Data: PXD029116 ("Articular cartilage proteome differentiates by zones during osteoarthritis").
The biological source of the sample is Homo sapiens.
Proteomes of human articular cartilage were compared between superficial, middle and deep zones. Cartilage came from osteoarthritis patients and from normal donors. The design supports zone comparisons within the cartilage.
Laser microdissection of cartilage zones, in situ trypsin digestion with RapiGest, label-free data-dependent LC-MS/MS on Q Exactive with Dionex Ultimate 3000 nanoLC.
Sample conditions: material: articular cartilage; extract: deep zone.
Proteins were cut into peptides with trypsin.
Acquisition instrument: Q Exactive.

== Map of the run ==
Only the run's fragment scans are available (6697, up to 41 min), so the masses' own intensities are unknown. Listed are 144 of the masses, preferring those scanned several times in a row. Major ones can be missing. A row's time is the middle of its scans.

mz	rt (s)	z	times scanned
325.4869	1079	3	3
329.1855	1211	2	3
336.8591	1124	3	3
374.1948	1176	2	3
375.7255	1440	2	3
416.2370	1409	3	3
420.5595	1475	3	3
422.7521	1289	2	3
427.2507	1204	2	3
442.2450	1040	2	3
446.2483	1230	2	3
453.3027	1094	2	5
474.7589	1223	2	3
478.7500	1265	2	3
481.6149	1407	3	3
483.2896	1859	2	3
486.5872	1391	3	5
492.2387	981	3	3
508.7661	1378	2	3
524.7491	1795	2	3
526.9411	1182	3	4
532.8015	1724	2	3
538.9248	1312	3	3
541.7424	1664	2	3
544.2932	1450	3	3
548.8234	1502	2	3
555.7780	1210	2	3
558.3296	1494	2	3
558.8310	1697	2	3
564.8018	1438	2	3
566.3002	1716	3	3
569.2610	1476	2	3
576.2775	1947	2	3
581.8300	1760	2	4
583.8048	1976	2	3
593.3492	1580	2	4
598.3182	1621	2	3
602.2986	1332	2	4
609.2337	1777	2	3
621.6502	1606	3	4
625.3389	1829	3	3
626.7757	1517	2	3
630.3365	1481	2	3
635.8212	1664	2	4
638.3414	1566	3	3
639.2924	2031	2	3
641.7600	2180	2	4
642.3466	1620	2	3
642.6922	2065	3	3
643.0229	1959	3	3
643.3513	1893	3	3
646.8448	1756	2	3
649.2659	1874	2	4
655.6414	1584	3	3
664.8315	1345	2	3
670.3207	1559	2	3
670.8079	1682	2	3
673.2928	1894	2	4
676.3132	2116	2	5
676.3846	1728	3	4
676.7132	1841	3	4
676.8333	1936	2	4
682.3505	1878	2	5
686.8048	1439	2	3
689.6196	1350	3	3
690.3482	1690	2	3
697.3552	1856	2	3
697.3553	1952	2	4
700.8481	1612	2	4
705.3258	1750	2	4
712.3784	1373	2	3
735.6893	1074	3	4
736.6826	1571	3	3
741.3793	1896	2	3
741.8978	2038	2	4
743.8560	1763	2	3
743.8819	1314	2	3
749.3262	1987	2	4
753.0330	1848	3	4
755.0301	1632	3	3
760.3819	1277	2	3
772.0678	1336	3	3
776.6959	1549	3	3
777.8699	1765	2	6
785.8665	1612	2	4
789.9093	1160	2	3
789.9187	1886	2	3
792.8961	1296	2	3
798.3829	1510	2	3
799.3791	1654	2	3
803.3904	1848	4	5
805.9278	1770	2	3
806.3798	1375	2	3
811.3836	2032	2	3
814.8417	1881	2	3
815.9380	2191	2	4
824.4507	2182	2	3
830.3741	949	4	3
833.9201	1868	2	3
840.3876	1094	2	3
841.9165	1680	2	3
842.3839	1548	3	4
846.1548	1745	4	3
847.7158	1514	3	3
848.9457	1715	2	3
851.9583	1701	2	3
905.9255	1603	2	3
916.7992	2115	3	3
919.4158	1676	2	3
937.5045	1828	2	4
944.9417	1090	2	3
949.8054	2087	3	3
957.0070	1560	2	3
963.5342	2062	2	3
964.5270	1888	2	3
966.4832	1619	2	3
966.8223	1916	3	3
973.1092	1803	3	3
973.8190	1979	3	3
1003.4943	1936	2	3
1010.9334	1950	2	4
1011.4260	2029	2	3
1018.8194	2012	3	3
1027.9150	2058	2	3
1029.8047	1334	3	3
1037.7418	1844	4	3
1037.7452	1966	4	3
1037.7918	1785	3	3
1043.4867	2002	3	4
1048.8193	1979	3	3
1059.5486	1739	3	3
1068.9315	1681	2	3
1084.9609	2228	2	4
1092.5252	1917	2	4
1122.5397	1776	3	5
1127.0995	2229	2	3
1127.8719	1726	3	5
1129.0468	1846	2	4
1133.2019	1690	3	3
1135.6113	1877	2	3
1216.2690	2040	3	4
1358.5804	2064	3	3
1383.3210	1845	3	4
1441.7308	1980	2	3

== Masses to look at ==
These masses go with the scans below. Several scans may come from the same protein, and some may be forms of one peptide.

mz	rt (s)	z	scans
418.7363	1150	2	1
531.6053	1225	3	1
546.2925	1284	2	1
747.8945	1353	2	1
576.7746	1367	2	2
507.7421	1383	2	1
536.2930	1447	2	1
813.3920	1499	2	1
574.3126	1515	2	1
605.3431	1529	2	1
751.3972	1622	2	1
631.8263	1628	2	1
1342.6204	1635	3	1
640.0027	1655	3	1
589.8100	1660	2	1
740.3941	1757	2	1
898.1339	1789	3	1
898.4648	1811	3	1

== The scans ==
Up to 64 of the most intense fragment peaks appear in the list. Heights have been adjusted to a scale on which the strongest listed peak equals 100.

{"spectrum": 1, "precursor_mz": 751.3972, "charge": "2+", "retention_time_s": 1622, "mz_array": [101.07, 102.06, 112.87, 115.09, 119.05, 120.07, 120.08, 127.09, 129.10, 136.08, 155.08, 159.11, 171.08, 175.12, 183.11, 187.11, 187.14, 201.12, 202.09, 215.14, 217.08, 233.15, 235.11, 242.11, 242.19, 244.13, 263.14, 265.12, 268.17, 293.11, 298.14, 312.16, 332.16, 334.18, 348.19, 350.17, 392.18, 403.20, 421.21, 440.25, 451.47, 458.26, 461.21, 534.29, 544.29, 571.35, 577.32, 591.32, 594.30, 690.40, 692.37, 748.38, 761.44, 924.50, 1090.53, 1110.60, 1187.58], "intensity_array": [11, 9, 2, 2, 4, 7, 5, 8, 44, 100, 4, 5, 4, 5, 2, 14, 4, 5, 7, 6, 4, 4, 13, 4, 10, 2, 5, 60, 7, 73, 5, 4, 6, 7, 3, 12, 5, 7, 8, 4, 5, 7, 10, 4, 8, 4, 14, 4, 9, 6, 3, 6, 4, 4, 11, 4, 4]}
Assignment: YEVSVYALKDTLT - 99%
Source protein: Fibronectin (FN1, P02751)
Explained peaks: 136.08 (Y immonium); 293.11 (b2); 265.12 (a2); 187.11 (int VS); 577.32 (y5); 235.11 (int YA); 350.17 (int SVY); 242.19 (int LK); 461.21 (b4-H2O); 102.06 (y1-H2O); 421.21 (int SVYA); 334.18 (int VYA); 458.26 (int LKDT); 120.07 (y1); 332.16 (int SVY-H2O); 690.40 (y6); 215.14 (y2-H2O); 263.14 (int VY); 392.18 (b3); 159.11 (int VS-CO); 1110.60 (y10); 217.08 (int DT); 761.44 (y7); 233.15 (y2); 924.50 (y8); 348.19 (int YAL); 244.13 (int KD)

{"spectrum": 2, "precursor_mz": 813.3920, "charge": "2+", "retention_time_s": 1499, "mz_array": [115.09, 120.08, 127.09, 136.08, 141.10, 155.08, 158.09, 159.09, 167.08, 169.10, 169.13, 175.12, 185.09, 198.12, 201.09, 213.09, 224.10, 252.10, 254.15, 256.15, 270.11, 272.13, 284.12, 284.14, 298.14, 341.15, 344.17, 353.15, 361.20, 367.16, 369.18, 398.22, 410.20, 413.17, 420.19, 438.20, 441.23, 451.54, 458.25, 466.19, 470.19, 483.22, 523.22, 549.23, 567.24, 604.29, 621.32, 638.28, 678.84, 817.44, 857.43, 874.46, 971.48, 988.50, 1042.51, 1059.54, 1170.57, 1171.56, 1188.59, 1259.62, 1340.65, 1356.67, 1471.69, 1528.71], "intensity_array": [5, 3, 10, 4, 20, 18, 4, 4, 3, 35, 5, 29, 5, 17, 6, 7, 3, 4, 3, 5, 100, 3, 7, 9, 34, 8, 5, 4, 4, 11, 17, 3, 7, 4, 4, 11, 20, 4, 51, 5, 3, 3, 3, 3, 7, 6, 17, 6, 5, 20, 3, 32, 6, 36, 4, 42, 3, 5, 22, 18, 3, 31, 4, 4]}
Assignment: PGDPAEANGPVYPWR - 99%
Source protein: Cartilage intermediate layer protein 2 (CILP2, Q8IUL8)
Explained peaks: 270.11 (b3); 458.25 (y3); 1059.54 (y9); 988.50 (y8); 169.10 (int PA); 298.14 (int PAE); 874.46 (y7); 1356.67 (y12); 175.12 (y1); 1188.59 (y10); 441.23 (y3-NH3); 817.44 (y6); 141.10 (int PA-CO); 155.08 (b2); 1259.62 (y11); 369.18 (int PAEA); 621.32 (y4); 438.20 (b5); 367.16 (b4); 127.09 (a2); 284.14 (int PW); 341.15 (int GDPA); 213.09 (int DP); 410.20 (a5); 284.12 (int DPA); 567.24 (b6); 201.09 (int AE); 604.29 (y4-NH3); 971.48 (y8-NH3); 638.28 (b7); 344.17 (y2-NH3); 678.84 (y12++); 185.09 (int DP-CO); 1171.56 (y10-NH3); 256.15 (int PW-CO); 159.09 (W immonium); 136.08 (Y immonium); 420.19 (b5-H2O); 413.17 (int DPAE); 158.09 (y1-NH3); 361.20 (y2); 1471.69 (y13); 1042.51 (y9-NH3); 252.10 (b3-H2O); 549.23 (b6-H2O); 1170.57 (y10-H2O); 483.22 (int PAEAN); 857.43 (y7-NH3); 272.13 (int AEA); 254.15 (int GPV)

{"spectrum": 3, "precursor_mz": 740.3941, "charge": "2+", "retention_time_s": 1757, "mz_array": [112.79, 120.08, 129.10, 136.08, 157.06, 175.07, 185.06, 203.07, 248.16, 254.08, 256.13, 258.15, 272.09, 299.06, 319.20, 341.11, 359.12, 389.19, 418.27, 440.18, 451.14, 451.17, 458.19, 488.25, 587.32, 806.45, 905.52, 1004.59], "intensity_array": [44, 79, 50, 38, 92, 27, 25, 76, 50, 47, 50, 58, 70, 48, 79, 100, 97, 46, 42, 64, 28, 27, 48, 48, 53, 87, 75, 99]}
Assignment: DSSSVVVSGLMVATK - 99%
Source protein: Fibronectin (FN1, P02751)
Explained peaks: 1004.59 (y10); 359.12 (b4-H2O); 806.45 (y8); 319.20 (y3); 203.07 (b2); 905.52 (y9); 272.09 (b3-H2O); 258.15 (int SGL); 248.16 (y2); 129.10 (y1-H2O); 458.19 (b5-H2O); 389.19 (int SGLM); 418.27 (y4); 175.07 (a2); 185.06 (b2-H2O)

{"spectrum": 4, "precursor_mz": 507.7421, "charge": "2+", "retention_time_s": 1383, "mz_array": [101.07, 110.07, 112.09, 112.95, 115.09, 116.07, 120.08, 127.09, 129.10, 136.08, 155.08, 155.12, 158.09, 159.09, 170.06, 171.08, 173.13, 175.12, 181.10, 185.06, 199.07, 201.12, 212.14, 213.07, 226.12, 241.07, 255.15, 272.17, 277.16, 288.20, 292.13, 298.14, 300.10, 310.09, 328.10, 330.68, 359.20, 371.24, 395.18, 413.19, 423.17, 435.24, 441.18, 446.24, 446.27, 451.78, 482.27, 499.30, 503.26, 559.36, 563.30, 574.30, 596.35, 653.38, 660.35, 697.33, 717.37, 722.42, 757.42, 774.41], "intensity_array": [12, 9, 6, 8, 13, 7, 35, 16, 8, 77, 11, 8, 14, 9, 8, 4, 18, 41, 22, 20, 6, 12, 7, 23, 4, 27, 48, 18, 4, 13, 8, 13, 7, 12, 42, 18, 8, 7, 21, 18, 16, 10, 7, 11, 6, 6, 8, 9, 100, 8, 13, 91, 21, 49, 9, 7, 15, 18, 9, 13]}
Assignment: C[+39.9949]PSLAGSSPR - 75% or something unlisted - 25%
Source protein: Cartilage intermediate layer protein 2 (CILP2, Q8IUL8), if the peptide is right
Explained peaks: 503.26 (y5); 574.30 (y6); 255.15 (y2-NH3); 328.10 (b3); 175.12 (y1); 241.07 (b2); 213.07 (a2); 173.13 (int SL-CO); 272.17 (y2); 413.19 (a4); 423.17 (b4-H2O); 158.09 (y1-NH3); 774.41 (y8); 310.09 (b3-H2O); 201.12 (int SL); 446.24 (y4); 359.20 (y3); 300.10 (a3); 441.18 (b4); 112.09 (R-NH3 immonium)

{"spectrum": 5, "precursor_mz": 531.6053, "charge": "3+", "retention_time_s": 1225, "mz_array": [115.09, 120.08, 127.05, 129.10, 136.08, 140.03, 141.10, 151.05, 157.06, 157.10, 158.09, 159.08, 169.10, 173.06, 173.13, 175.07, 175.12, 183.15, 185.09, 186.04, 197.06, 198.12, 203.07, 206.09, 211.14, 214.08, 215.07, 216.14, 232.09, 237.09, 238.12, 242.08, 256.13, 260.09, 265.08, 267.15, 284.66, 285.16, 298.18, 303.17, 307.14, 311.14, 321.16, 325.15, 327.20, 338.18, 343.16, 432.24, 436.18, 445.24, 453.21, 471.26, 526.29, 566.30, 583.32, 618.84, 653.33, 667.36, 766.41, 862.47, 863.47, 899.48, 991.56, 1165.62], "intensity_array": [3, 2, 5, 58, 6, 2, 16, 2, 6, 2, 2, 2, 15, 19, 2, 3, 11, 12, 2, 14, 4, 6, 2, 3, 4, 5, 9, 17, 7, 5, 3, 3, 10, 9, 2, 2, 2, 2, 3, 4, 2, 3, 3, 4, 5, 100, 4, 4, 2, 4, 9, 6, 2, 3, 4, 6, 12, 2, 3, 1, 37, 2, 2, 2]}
Assignment: GDSPASSKPISIN[+0.9840]YR - 99%
Source protein: Fibronectin (FN1, P02751)
Explained peaks: 338.18 (y2); 863.47 (y7); 173.06 (b2); 216.14 (int SK); 141.10 (int PA-CO); 169.10 (int PA); 653.33 (y5); 183.15 (int PI-CO); 175.12 (y1); 256.13 (int SPA); 453.21 (y3); 260.09 (b3); 232.09 (a3); 198.12 (int SK-H2O); 471.26 (int PASSK); 157.06 (int SS-H2O); 136.08 (Y immonium); 618.84 (y11++); 583.32 (y10++); 445.24 (y12+++); 303.17 (int SSK); 211.14 (int PI); 432.24 (y7++); 343.16 (int SPAS); 242.08 (b3-H2O); 321.16 (y2-NH3); 766.41 (y6); 175.07 (int SS); 238.12 (int SPA-H2O); 566.30 (y4); 298.18 (int PIS); 185.09 (int SP); 526.29 (int PISIN[+0.9840]); 285.16 (int SSK-H2O); 157.10 (int SP-CO); 436.18 (y3-NH3); 159.08 (int AS); 991.56 (y8); 667.36 (y12++); 158.09 (y1-NH3); 203.07 (int DS); 1165.62 (y10)

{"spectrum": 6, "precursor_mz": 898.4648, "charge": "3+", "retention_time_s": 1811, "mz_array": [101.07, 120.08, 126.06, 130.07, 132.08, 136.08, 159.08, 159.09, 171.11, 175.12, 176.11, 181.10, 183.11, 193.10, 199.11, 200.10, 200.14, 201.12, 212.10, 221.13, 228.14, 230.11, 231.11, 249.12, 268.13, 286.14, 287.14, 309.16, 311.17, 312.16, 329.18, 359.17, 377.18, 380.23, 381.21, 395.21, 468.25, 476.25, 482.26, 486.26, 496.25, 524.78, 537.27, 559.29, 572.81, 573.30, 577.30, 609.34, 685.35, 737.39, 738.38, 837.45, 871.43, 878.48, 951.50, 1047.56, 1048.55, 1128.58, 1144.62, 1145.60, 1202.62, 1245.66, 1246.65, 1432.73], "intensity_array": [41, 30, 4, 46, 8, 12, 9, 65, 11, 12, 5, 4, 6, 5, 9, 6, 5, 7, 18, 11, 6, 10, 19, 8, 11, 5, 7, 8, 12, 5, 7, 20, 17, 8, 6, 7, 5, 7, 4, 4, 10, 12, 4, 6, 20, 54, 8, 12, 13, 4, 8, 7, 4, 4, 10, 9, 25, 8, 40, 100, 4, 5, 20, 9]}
Assignment: FTQVTPTSLSAQWTPPNVQ[+0.9840]LTGYR - 90% or FTQVTPTSLSAQWTPPN[+0.9840]VQLTGYR - 5%
The doubt is over which residue is modified.
Source protein: Fibronectin (FN1, P02751)
Explained peaks for the first candidate: 1145.60 (y10); 159.09 (W immonium); 573.30 (y10++); 101.07 (Q immonium); 120.08 (F immonium); 1048.55 (y9); 1246.65 (y11); 359.17 (b3-H2O); 231.11 (b2-H2O); 212.10 (int PN); 377.18 (b3); 609.34 (y5); 175.12 (y1); 524.78 (y9++); 311.17 (int PNV); 136.08 (Y immonium); 171.11 (int TP-CO); 268.13 (int PTS-H2O); 221.13 (a2); 951.50 (y8); 496.25 (y4); 230.11 (int TQ); 159.08 (int SA); 199.11 (int TP); 1432.73 (y12); 1128.58 (y10-NH3); 738.38 (y6); 577.30 (b5); 249.12 (b2); 309.16 (int PPN); 476.25 (b4); 837.45 (y7); 329.18 (int TQV); 287.14 (int SAQ); 395.21 (y3); 201.12 (int VT); 228.14 (int QV); 559.29 (b5-H2O); 200.10 (int AQ); 183.11 (int VT-H2O); 286.14 (int PTS); 200.14 (int QV-CO); 537.27 (int PPNVQ[+0.9840]); 181.10 (int TP-H2O); 486.26 (int PTSLS)

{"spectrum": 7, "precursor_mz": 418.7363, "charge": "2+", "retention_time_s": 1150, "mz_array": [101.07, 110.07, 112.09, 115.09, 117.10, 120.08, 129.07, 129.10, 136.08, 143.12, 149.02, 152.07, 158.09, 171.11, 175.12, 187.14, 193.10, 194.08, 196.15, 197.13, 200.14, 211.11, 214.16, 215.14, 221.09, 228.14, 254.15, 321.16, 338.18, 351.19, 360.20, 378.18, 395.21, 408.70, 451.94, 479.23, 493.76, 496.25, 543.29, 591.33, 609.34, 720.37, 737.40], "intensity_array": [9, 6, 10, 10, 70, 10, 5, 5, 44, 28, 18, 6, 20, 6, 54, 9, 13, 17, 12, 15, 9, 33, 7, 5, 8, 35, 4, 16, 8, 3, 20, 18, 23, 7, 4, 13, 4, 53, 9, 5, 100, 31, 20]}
Compared with scan 6, this peptide measures about 1856.91 Da lighter. Recurring here: that scan's y1, y3, y4 and y5.
Assignment: VQLTGYR - 99%
Source protein: Fibronectin (FN1, P02751)
Explained peaks: 609.34 (y5); 175.12 (y1); 496.25 (y4); 136.08 (Y immonium); 228.14 (b2); 211.11 (b2-NH3); 720.37 (y6-NH3); 395.21 (y3); 158.09 (y1-NH3); 737.40 (y6); 360.20 (y6-H2O++); 378.18 (y3-NH3); 321.16 (y2-NH3); 197.13 (int LT-H2O); 193.10 (int GY-CO); 479.23 (y4-NH3); 112.09 (R-NH3 immonium); 101.07 (Q immonium); 187.14 (int LT-CO); 200.14 (a2); 338.18 (y2); 221.09 (int GY); 215.14 (int LT); 591.33 (y5-H2O)

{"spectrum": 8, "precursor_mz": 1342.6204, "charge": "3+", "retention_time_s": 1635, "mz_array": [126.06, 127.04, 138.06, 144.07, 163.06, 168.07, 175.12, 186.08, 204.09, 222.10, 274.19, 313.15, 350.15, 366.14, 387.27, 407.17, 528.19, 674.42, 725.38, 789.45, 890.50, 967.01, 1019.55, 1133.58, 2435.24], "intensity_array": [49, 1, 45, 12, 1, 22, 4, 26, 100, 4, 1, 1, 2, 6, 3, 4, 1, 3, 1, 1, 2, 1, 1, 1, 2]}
Assignment: unidentified

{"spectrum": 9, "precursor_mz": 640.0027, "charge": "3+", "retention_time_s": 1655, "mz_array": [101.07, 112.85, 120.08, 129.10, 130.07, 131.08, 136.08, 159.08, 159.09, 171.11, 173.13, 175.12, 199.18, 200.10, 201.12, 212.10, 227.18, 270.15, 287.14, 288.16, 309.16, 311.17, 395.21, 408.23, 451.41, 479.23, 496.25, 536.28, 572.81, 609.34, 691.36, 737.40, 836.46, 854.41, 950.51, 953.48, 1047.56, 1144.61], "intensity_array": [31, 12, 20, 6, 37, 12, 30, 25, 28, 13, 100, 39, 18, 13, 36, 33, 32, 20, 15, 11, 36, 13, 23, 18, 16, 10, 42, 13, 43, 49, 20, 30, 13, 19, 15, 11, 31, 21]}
Relative to scan 7, the neutral mass is about 1081.53 Da heavier. The peaks in common include that scan's y1, y3, y4, y5 and y6.
Assignment: SLSAQWTPPNVQLTGYR - 99%
Source protein: Fibronectin (FN1, P02751)
Explained peaks: 173.13 (a2); 609.34 (y5); 572.81 (y10++); 496.25 (y4); 175.12 (y1); 201.12 (b2); 309.16 (int PPN); 212.10 (int PN); 1047.56 (y9); 101.07 (Q immonium); 737.40 (y6); 136.08 (Y immonium); 159.09 (W immonium); 159.08 (int SA); 395.21 (y3); 1144.61 (y10); 270.15 (b3-H2O); 854.41 (b8-NH3); 408.23 (int PPNV); 287.14 (int SAQ); 950.51 (y8); 836.46 (y7); 311.17 (int PNV); 536.28 (int PPNVQ); 200.10 (int AQ); 131.08 (int SA-CO); 288.16 (b3); 479.23 (y4-NH3)

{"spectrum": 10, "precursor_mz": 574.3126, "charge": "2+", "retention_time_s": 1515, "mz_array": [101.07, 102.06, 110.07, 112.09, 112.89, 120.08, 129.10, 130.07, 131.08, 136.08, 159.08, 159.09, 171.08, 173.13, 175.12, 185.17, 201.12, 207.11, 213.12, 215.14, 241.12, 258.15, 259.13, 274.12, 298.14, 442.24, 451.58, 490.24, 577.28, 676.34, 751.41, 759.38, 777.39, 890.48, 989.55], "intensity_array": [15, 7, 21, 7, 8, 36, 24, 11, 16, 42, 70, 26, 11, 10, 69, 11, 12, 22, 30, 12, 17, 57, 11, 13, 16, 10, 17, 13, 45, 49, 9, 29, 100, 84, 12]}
Assignment: TGVLTVSWER - 99%
Source protein: Fibronectin (FN1, P02751)
Explained peaks: 777.39 (y6); 890.48 (y7); 159.08 (b2); 175.12 (y1); 258.15 (b3); 676.34 (y5); 577.28 (y4); 759.38 (y6-H2O); 159.09 (W immonium); 131.08 (a2); 274.12 (int SW); 490.24 (y3); 989.55 (y8); 201.12 (int TV); 215.14 (int LT); 173.13 (int TV-CO); 112.09 (R-NH3 immonium); 102.06 (E immonium)

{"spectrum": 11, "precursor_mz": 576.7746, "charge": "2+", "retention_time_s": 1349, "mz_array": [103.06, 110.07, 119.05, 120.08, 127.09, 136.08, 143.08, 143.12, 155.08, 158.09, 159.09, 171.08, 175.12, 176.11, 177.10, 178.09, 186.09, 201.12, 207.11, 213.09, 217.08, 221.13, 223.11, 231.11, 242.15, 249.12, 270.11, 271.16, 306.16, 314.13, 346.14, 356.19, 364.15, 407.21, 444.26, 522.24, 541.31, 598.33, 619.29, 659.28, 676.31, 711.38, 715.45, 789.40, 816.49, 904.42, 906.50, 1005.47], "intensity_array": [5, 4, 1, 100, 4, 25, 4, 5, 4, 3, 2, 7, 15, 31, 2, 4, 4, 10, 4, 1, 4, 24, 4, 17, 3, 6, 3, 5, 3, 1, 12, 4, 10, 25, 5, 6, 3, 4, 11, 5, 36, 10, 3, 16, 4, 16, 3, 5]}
Assignment: FTN[+0.9840]IGPDTMR - 99%
Source protein: Fibronectin (FN1, P02751)
Explained peaks: 120.08 (F immonium); 676.31 (y6); 407.21 (y3); 221.13 (a2); 231.11 (b2-H2O); 789.40 (y7); 904.42 (y8); 175.12 (y1); 346.14 (b3-H2O); 619.29 (y5); 364.15 (b3); 522.24 (y4); 249.12 (b2); 1005.47 (y9); 659.28 (y6-NH3); 155.08 (int GP); 217.08 (int TN[+0.9840]); 127.09 (int GP-CO); 270.11 (int GPD); 306.16 (y2); 158.09 (y1-NH3); 213.09 (int PD); 314.13 (int PDT)

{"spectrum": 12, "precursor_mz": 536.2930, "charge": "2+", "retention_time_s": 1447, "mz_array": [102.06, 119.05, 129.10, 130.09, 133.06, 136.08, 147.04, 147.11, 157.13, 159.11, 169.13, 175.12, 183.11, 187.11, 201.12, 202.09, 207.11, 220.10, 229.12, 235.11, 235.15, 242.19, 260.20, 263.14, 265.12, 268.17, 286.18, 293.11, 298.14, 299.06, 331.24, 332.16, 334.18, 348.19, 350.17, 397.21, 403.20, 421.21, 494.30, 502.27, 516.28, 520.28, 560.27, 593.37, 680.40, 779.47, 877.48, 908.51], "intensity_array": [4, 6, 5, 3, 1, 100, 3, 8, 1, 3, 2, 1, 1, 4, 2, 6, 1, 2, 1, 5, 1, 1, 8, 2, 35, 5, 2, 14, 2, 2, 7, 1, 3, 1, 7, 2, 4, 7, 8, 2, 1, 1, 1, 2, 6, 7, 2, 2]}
Compared with scan 1, this peptide measures about 430.21 Da lighter. Recurring here: scan 1's b2. Moved by the same mass: that scan's y5 to 147.11 (y1 here), y6 to 260.20 (y2 here), y7 to 331.24 (y3 here), y8 to 494.30 (y4 here), y10 to 680.40 (y6 here).
Assignment: YEVSVYALK - 99%
Source protein: Fibronectin (FN1, P02751)
Explained peaks: 136.08 (Y immonium); 265.12 (a2); 293.11 (b2); 260.20 (y2); 147.11 (y1); 494.30 (y4); 421.21 (int SVYA); 350.17 (int SVY); 331.24 (y3); 779.47 (y7); 680.40 (y6); 235.11 (int YA); 129.10 (y1-H2O); 268.17 (int VSV-H2O); 187.11 (int VS); 102.06 (E immonium); 130.09 (y1-NH3); 334.18 (int VYA); 159.11 (int VS-CO); 263.14 (int VY); 593.37 (y5); 201.12 (int EV-CO); 908.51 (y8); 286.18 (int VSV); 332.16 (int SVY-H2O); 242.19 (y2-H2O); 207.11 (int YA-CO); 348.19 (int YAL); 560.27 (b5-H2O); 235.15 (int VY-CO); 229.12 (int EV)

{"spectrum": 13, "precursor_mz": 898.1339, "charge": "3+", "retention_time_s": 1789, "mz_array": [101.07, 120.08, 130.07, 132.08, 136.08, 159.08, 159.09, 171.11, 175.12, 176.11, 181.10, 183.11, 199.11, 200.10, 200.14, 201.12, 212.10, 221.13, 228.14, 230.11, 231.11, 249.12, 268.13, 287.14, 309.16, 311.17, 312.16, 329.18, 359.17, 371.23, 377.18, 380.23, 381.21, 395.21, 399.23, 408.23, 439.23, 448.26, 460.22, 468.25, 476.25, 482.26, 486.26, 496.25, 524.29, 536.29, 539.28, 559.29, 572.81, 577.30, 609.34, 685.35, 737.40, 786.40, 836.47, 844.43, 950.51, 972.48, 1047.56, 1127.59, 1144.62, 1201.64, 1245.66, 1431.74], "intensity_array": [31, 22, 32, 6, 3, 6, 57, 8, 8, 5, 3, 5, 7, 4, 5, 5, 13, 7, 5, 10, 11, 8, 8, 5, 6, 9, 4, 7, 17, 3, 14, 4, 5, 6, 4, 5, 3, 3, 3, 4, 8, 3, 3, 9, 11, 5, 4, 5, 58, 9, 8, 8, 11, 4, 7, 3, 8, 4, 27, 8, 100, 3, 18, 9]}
Compared with scan 6, the neutral mass is about 0.99 Da lighter. Recurring here: that scan's b2, b3, b4, b5, y1, y3, y4 and y5. Shifted by that mass, divided by the ion's charge: scan 6's y6 to 737.40, y7 to 836.47, y8 to 950.51, y9 to 1047.56, y9++ to 524.29.
Assignment: FTQVTPTSLSAQWTPPNVQLTGYR - 99%
Source protein: Fibronectin (FN1, P02751)
Explained peaks: 1144.62 (y10); 572.81 (y10++); 159.09 (W immonium); 101.07 (Q immonium); 1047.56 (y9); 120.08 (F immonium); 1245.66 (y11); 359.17 (b3-H2O); 377.18 (b3); 212.10 (int PN); 524.29 (y9++); 231.11 (b2-H2O); 737.40 (y6); 230.11 (int TQ); 496.25 (y4); 577.30 (b5); 311.17 (int PNV); 1431.74 (y12); 609.34 (y5); 476.25 (b4); 171.11 (int TP-CO); 950.51 (y8); 175.12 (y1); 249.12 (b2); 1127.59 (y10-NH3); 221.13 (a2); 199.11 (int TP); 329.18 (int TQV); 836.47 (y7); 395.21 (y3); 309.16 (int PPN); 159.08 (int SA); 287.14 (int SAQ); 559.29 (b5-H2O); 408.23 (int PPNV); 200.14 (int QV-CO); 201.12 (int VT); 536.29 (int PPNVQ); 183.11 (int VT-H2O); 228.14 (int QV); 200.10 (int AQ); 399.23 (int VTPT); 181.10 (int TP-H2O); 448.26 (a4); 486.26 (int PTSLS); 439.23 (int PNVQ); 136.08 (Y immonium); 844.43 (b8-H2O)

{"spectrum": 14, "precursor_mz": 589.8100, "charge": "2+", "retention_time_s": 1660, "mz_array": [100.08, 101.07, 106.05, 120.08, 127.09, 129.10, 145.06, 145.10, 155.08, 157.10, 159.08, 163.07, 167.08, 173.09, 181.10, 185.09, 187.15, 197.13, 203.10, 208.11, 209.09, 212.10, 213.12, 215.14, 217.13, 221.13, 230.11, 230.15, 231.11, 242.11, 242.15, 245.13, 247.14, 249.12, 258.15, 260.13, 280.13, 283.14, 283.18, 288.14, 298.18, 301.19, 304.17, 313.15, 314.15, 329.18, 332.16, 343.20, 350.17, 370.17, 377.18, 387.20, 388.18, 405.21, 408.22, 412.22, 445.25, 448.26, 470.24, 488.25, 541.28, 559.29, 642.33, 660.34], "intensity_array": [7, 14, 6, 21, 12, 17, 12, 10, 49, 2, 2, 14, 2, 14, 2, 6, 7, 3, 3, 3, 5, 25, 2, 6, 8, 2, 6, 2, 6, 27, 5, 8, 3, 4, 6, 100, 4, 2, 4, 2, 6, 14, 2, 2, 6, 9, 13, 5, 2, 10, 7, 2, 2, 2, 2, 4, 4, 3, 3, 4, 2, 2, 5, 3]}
Assignment: ATGVFTTLQPGS - 99%
Source protein: Fibronectin (FN1, P02751)
Explained peaks: 260.13 (y3); 155.08 (b2-H2O); 242.11 (y3-H2O); 212.10 (b3-H2O); 120.08 (F immonium); 129.10 (int GV-CO); 301.19 (a4); 163.07 (y2); 101.07 (Q immonium); 173.09 (b2); 332.16 (int FTT-H2O); 145.06 (y2-H2O); 370.17 (y4-H2O); 145.10 (a2); 329.18 (b4); 187.15 (int TL-CO); 185.09 (int TT-H2O); 106.05 (y1); 215.14 (int TL); 231.11 (int FT-H2O); 230.11 (b3); 258.15 (int TGV); 343.20 (int TLQ); 242.15 (int LQ); 249.12 (int FT); 203.10 (int TT); 660.34 (b7-H2O); 197.13 (int TL-H2O); 247.14 (int VF); 559.29 (b6-H2O); 159.08 (int TG); 388.18 (y4); 350.17 (int FTT); 304.17 (int GVF); 157.10 (int GV); 405.21 (int TGVF); 283.14 (int QPG); 221.13 (int FT-CO)

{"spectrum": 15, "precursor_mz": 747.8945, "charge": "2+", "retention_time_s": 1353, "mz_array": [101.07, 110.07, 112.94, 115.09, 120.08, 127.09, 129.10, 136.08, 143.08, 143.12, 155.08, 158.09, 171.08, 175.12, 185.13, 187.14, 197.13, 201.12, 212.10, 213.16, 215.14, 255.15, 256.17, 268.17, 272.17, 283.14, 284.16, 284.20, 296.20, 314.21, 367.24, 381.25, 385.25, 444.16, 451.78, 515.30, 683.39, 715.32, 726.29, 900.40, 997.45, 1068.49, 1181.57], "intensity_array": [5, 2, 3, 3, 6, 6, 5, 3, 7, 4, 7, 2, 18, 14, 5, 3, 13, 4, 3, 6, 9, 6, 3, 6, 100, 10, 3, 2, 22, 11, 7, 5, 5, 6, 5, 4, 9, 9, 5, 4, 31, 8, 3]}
Assignment: LTVLAPGQPAC[+57.0215]DPR - 99%
Source protein: Cartilage intermediate layer protein 2 (CILP2, Q8IUL8)
Explained peaks: 272.17 (y2); 997.45 (y9); 296.20 (b3-H2O); 175.12 (y1); 197.13 (b2-H2O); 314.21 (b3); 283.14 (int PGQ); 715.32 (y6); 215.14 (b2); 1068.49 (y10); 155.08 (int PG); 213.16 (int VL); 127.09 (int PG-CO); 255.15 (y2-NH3); 444.16 (int PAC[+57.0215]D); 385.25 (int TVLA); 185.13 (int LA); 101.07 (Q immonium); 381.25 (int VLAP); 900.40 (y8); 201.12 (int TV); 1181.57 (y11); 187.14 (a2); 284.20 (int VLA); 158.09 (y1-NH3)

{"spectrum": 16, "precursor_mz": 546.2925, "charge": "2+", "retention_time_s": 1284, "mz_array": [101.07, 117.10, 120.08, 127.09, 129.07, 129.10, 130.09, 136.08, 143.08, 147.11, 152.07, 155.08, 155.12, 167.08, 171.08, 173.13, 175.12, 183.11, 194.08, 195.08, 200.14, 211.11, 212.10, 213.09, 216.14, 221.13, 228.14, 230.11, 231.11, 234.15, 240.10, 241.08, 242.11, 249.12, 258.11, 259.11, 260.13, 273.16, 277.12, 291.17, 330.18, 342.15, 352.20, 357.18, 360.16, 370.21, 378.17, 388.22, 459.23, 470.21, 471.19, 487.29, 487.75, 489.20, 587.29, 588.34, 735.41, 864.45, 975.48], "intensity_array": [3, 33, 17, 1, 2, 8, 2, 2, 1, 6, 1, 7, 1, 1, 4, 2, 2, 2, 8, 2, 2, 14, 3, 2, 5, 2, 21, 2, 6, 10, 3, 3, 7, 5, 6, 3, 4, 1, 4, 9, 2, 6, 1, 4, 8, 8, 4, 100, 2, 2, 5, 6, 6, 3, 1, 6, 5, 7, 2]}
Assignment: VQEFTVPGSK - 99%
Source protein: Fibronectin (FN1, P02751)
Explained peaks: 388.22 (y4); 228.14 (b2); 120.08 (F immonium); 211.11 (b2-NH3); 234.15 (y2); 291.17 (y3); 370.21 (y4-H2O); 360.16 (int EFT-H2O); 129.10 (y1-H2O); 242.11 (int PGS); 864.45 (y8); 155.08 (int PG); 487.29 (y5); 231.11 (int FT-H2O); 487.75 (y9-H2O++); 588.34 (y6); 258.11 (int QE); 147.11 (y1); 249.12 (int FT); 735.41 (y7); 216.14 (y2-H2O); 378.17 (int EFT); 357.18 (b3); 277.12 (int EF); 101.07 (Q immonium); 240.10 (int QE-H2O); 259.11 (int EF-H2O); 230.11 (int QE-CO); 200.14 (a2); 130.09 (y1-NH3); 975.48 (y9-NH3); 221.13 (int FT-CO); 587.29 (b5-H2O); 273.16 (y3-H2O); 127.09 (int PG-CO)

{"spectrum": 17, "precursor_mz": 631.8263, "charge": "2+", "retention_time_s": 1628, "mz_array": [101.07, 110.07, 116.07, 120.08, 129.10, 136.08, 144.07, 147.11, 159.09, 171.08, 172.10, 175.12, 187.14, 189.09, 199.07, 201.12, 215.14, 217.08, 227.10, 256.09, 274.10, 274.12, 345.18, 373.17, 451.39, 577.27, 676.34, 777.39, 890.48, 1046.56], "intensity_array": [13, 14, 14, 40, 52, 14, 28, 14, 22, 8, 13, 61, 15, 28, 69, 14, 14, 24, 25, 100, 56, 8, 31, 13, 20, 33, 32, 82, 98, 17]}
Compared with scan 10, the neutral mass is about 115.03 Da heavier. The peaks in common include scan 10's y1, y4, y5, y6 and y7. Moved by the same mass: that scan's b2 to 274.10 (b3 here), b3 to 373.17 (b4 here).
Assignment: DTGVLTVSWER - 99%
Source protein: Fibronectin (FN1, P02751)
Explained peaks: 256.09 (b3-H2O); 890.48 (y7); 777.39 (y6); 199.07 (b2-H2O); 175.12 (y1); 274.10 (b3); 577.27 (y4); 676.34 (y5); 345.18 (a4); 189.09 (a2); 217.08 (b2); 159.09 (W immonium); 1046.56 (y9); 187.14 (int LT-CO); 201.12 (int TV); 215.14 (int LT); 373.17 (b4); 274.12 (int SW)

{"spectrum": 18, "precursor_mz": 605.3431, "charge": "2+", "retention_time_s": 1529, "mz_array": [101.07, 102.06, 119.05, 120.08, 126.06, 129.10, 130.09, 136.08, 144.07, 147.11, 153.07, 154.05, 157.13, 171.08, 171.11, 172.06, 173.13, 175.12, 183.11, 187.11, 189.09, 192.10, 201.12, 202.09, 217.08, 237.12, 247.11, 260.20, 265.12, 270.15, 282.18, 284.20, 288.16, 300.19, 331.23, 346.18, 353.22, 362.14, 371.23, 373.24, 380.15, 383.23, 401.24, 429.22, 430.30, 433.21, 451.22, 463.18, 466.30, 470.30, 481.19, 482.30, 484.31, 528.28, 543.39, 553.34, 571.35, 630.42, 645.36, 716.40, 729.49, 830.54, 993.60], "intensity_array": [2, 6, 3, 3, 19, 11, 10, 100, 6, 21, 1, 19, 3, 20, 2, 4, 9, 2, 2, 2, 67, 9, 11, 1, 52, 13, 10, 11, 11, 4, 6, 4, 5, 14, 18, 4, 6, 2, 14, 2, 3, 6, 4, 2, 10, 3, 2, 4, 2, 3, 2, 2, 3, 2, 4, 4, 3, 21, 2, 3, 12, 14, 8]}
Assignment: SEYTVSLVAIK - 99%
Source protein: Fibronectin (FN1, P02751)
Explained peaks: 136.08 (Y immonium); 189.09 (a2); 217.08 (b2); 630.42 (y6); 147.11 (y1); 331.23 (y3); 371.23 (int SLVA); 830.54 (y8); 300.19 (int VSL); 237.12 (int YT-CO); 729.49 (y7); 129.10 (y1-H2O); 201.12 (int TV); 265.12 (int YT); 260.20 (y2); 430.30 (y4); 247.11 (int YT-H2O); 130.09 (y1-NH3); 173.13 (int TV-CO); 993.60 (y9); 282.18 (int VSL-H2O); 102.06 (E immonium); 288.16 (int TVS); 284.20 (int LVA); 401.24 (int TVSL); 270.15 (int TVS-H2O); 463.18 (b4-H2O); 543.39 (y5); 380.15 (b3); 481.19 (b4); 171.11 (int VA); 451.22 (int YTVS); 187.11 (int VS); 362.14 (b3-H2O); 183.11 (int TV-H2O)

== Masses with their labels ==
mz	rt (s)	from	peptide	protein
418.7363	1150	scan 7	VQLTGYR	FN1
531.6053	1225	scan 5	GDSPASSKPISIN[+0.9840]YR	FN1
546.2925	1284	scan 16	VQEFTVPGSK	FN1
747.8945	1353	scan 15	LTVLAPGQPAC[+57.0215]DPR	CILP2
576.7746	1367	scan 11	FTN[+0.9840]IGPDTMR	FN1
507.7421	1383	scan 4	C[+39.9949]PSLAGSSPR (uncertain)	CILP2, if the peptide is right
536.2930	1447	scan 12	YEVSVYALK	FN1
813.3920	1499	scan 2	PGDPAEANGPVYPWR	CILP2
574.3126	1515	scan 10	TGVLTVSWER	FN1
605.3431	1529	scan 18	SEYTVSLVAIK	FN1
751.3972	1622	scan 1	YEVSVYALKDTLT	FN1
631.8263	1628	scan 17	DTGVLTVSWER	FN1
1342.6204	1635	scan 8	unlabelled	-
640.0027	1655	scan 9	SLSAQWTPPNVQLTGYR	FN1
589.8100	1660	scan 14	ATGVFTTLQPGS	FN1
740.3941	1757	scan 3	DSSSVVVSGLMVATK	FN1
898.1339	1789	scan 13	FTQVTPTSLSAQWTPPNVQLTGYR	FN1
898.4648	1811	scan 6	FTQVTPTSLSAQWTPPNVQ[+0.9840]LTGYR (site uncertain)	FN1

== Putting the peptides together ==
- Scans 1, 3, 5, 6, 7, 9, 10, 11, 12, 13, 14, 16, 17 and 18: 13 peptides of Fibronectin (FN1, P02751). These scans cover residues 1060-1070, 1078-1089, 1187-1197, 1366-1375, 1582-1591, 1616-1630, 1821-1844 and 1864-1891 of its 2477 residues.
- Scans 2 and 15: 2 peptides of Cartilage intermediate layer protein 2 (CILP2, Q8IUL8). These scans cover residues 375-388 and 868-882 of its 1156 residues. Scan 4 may belong here too.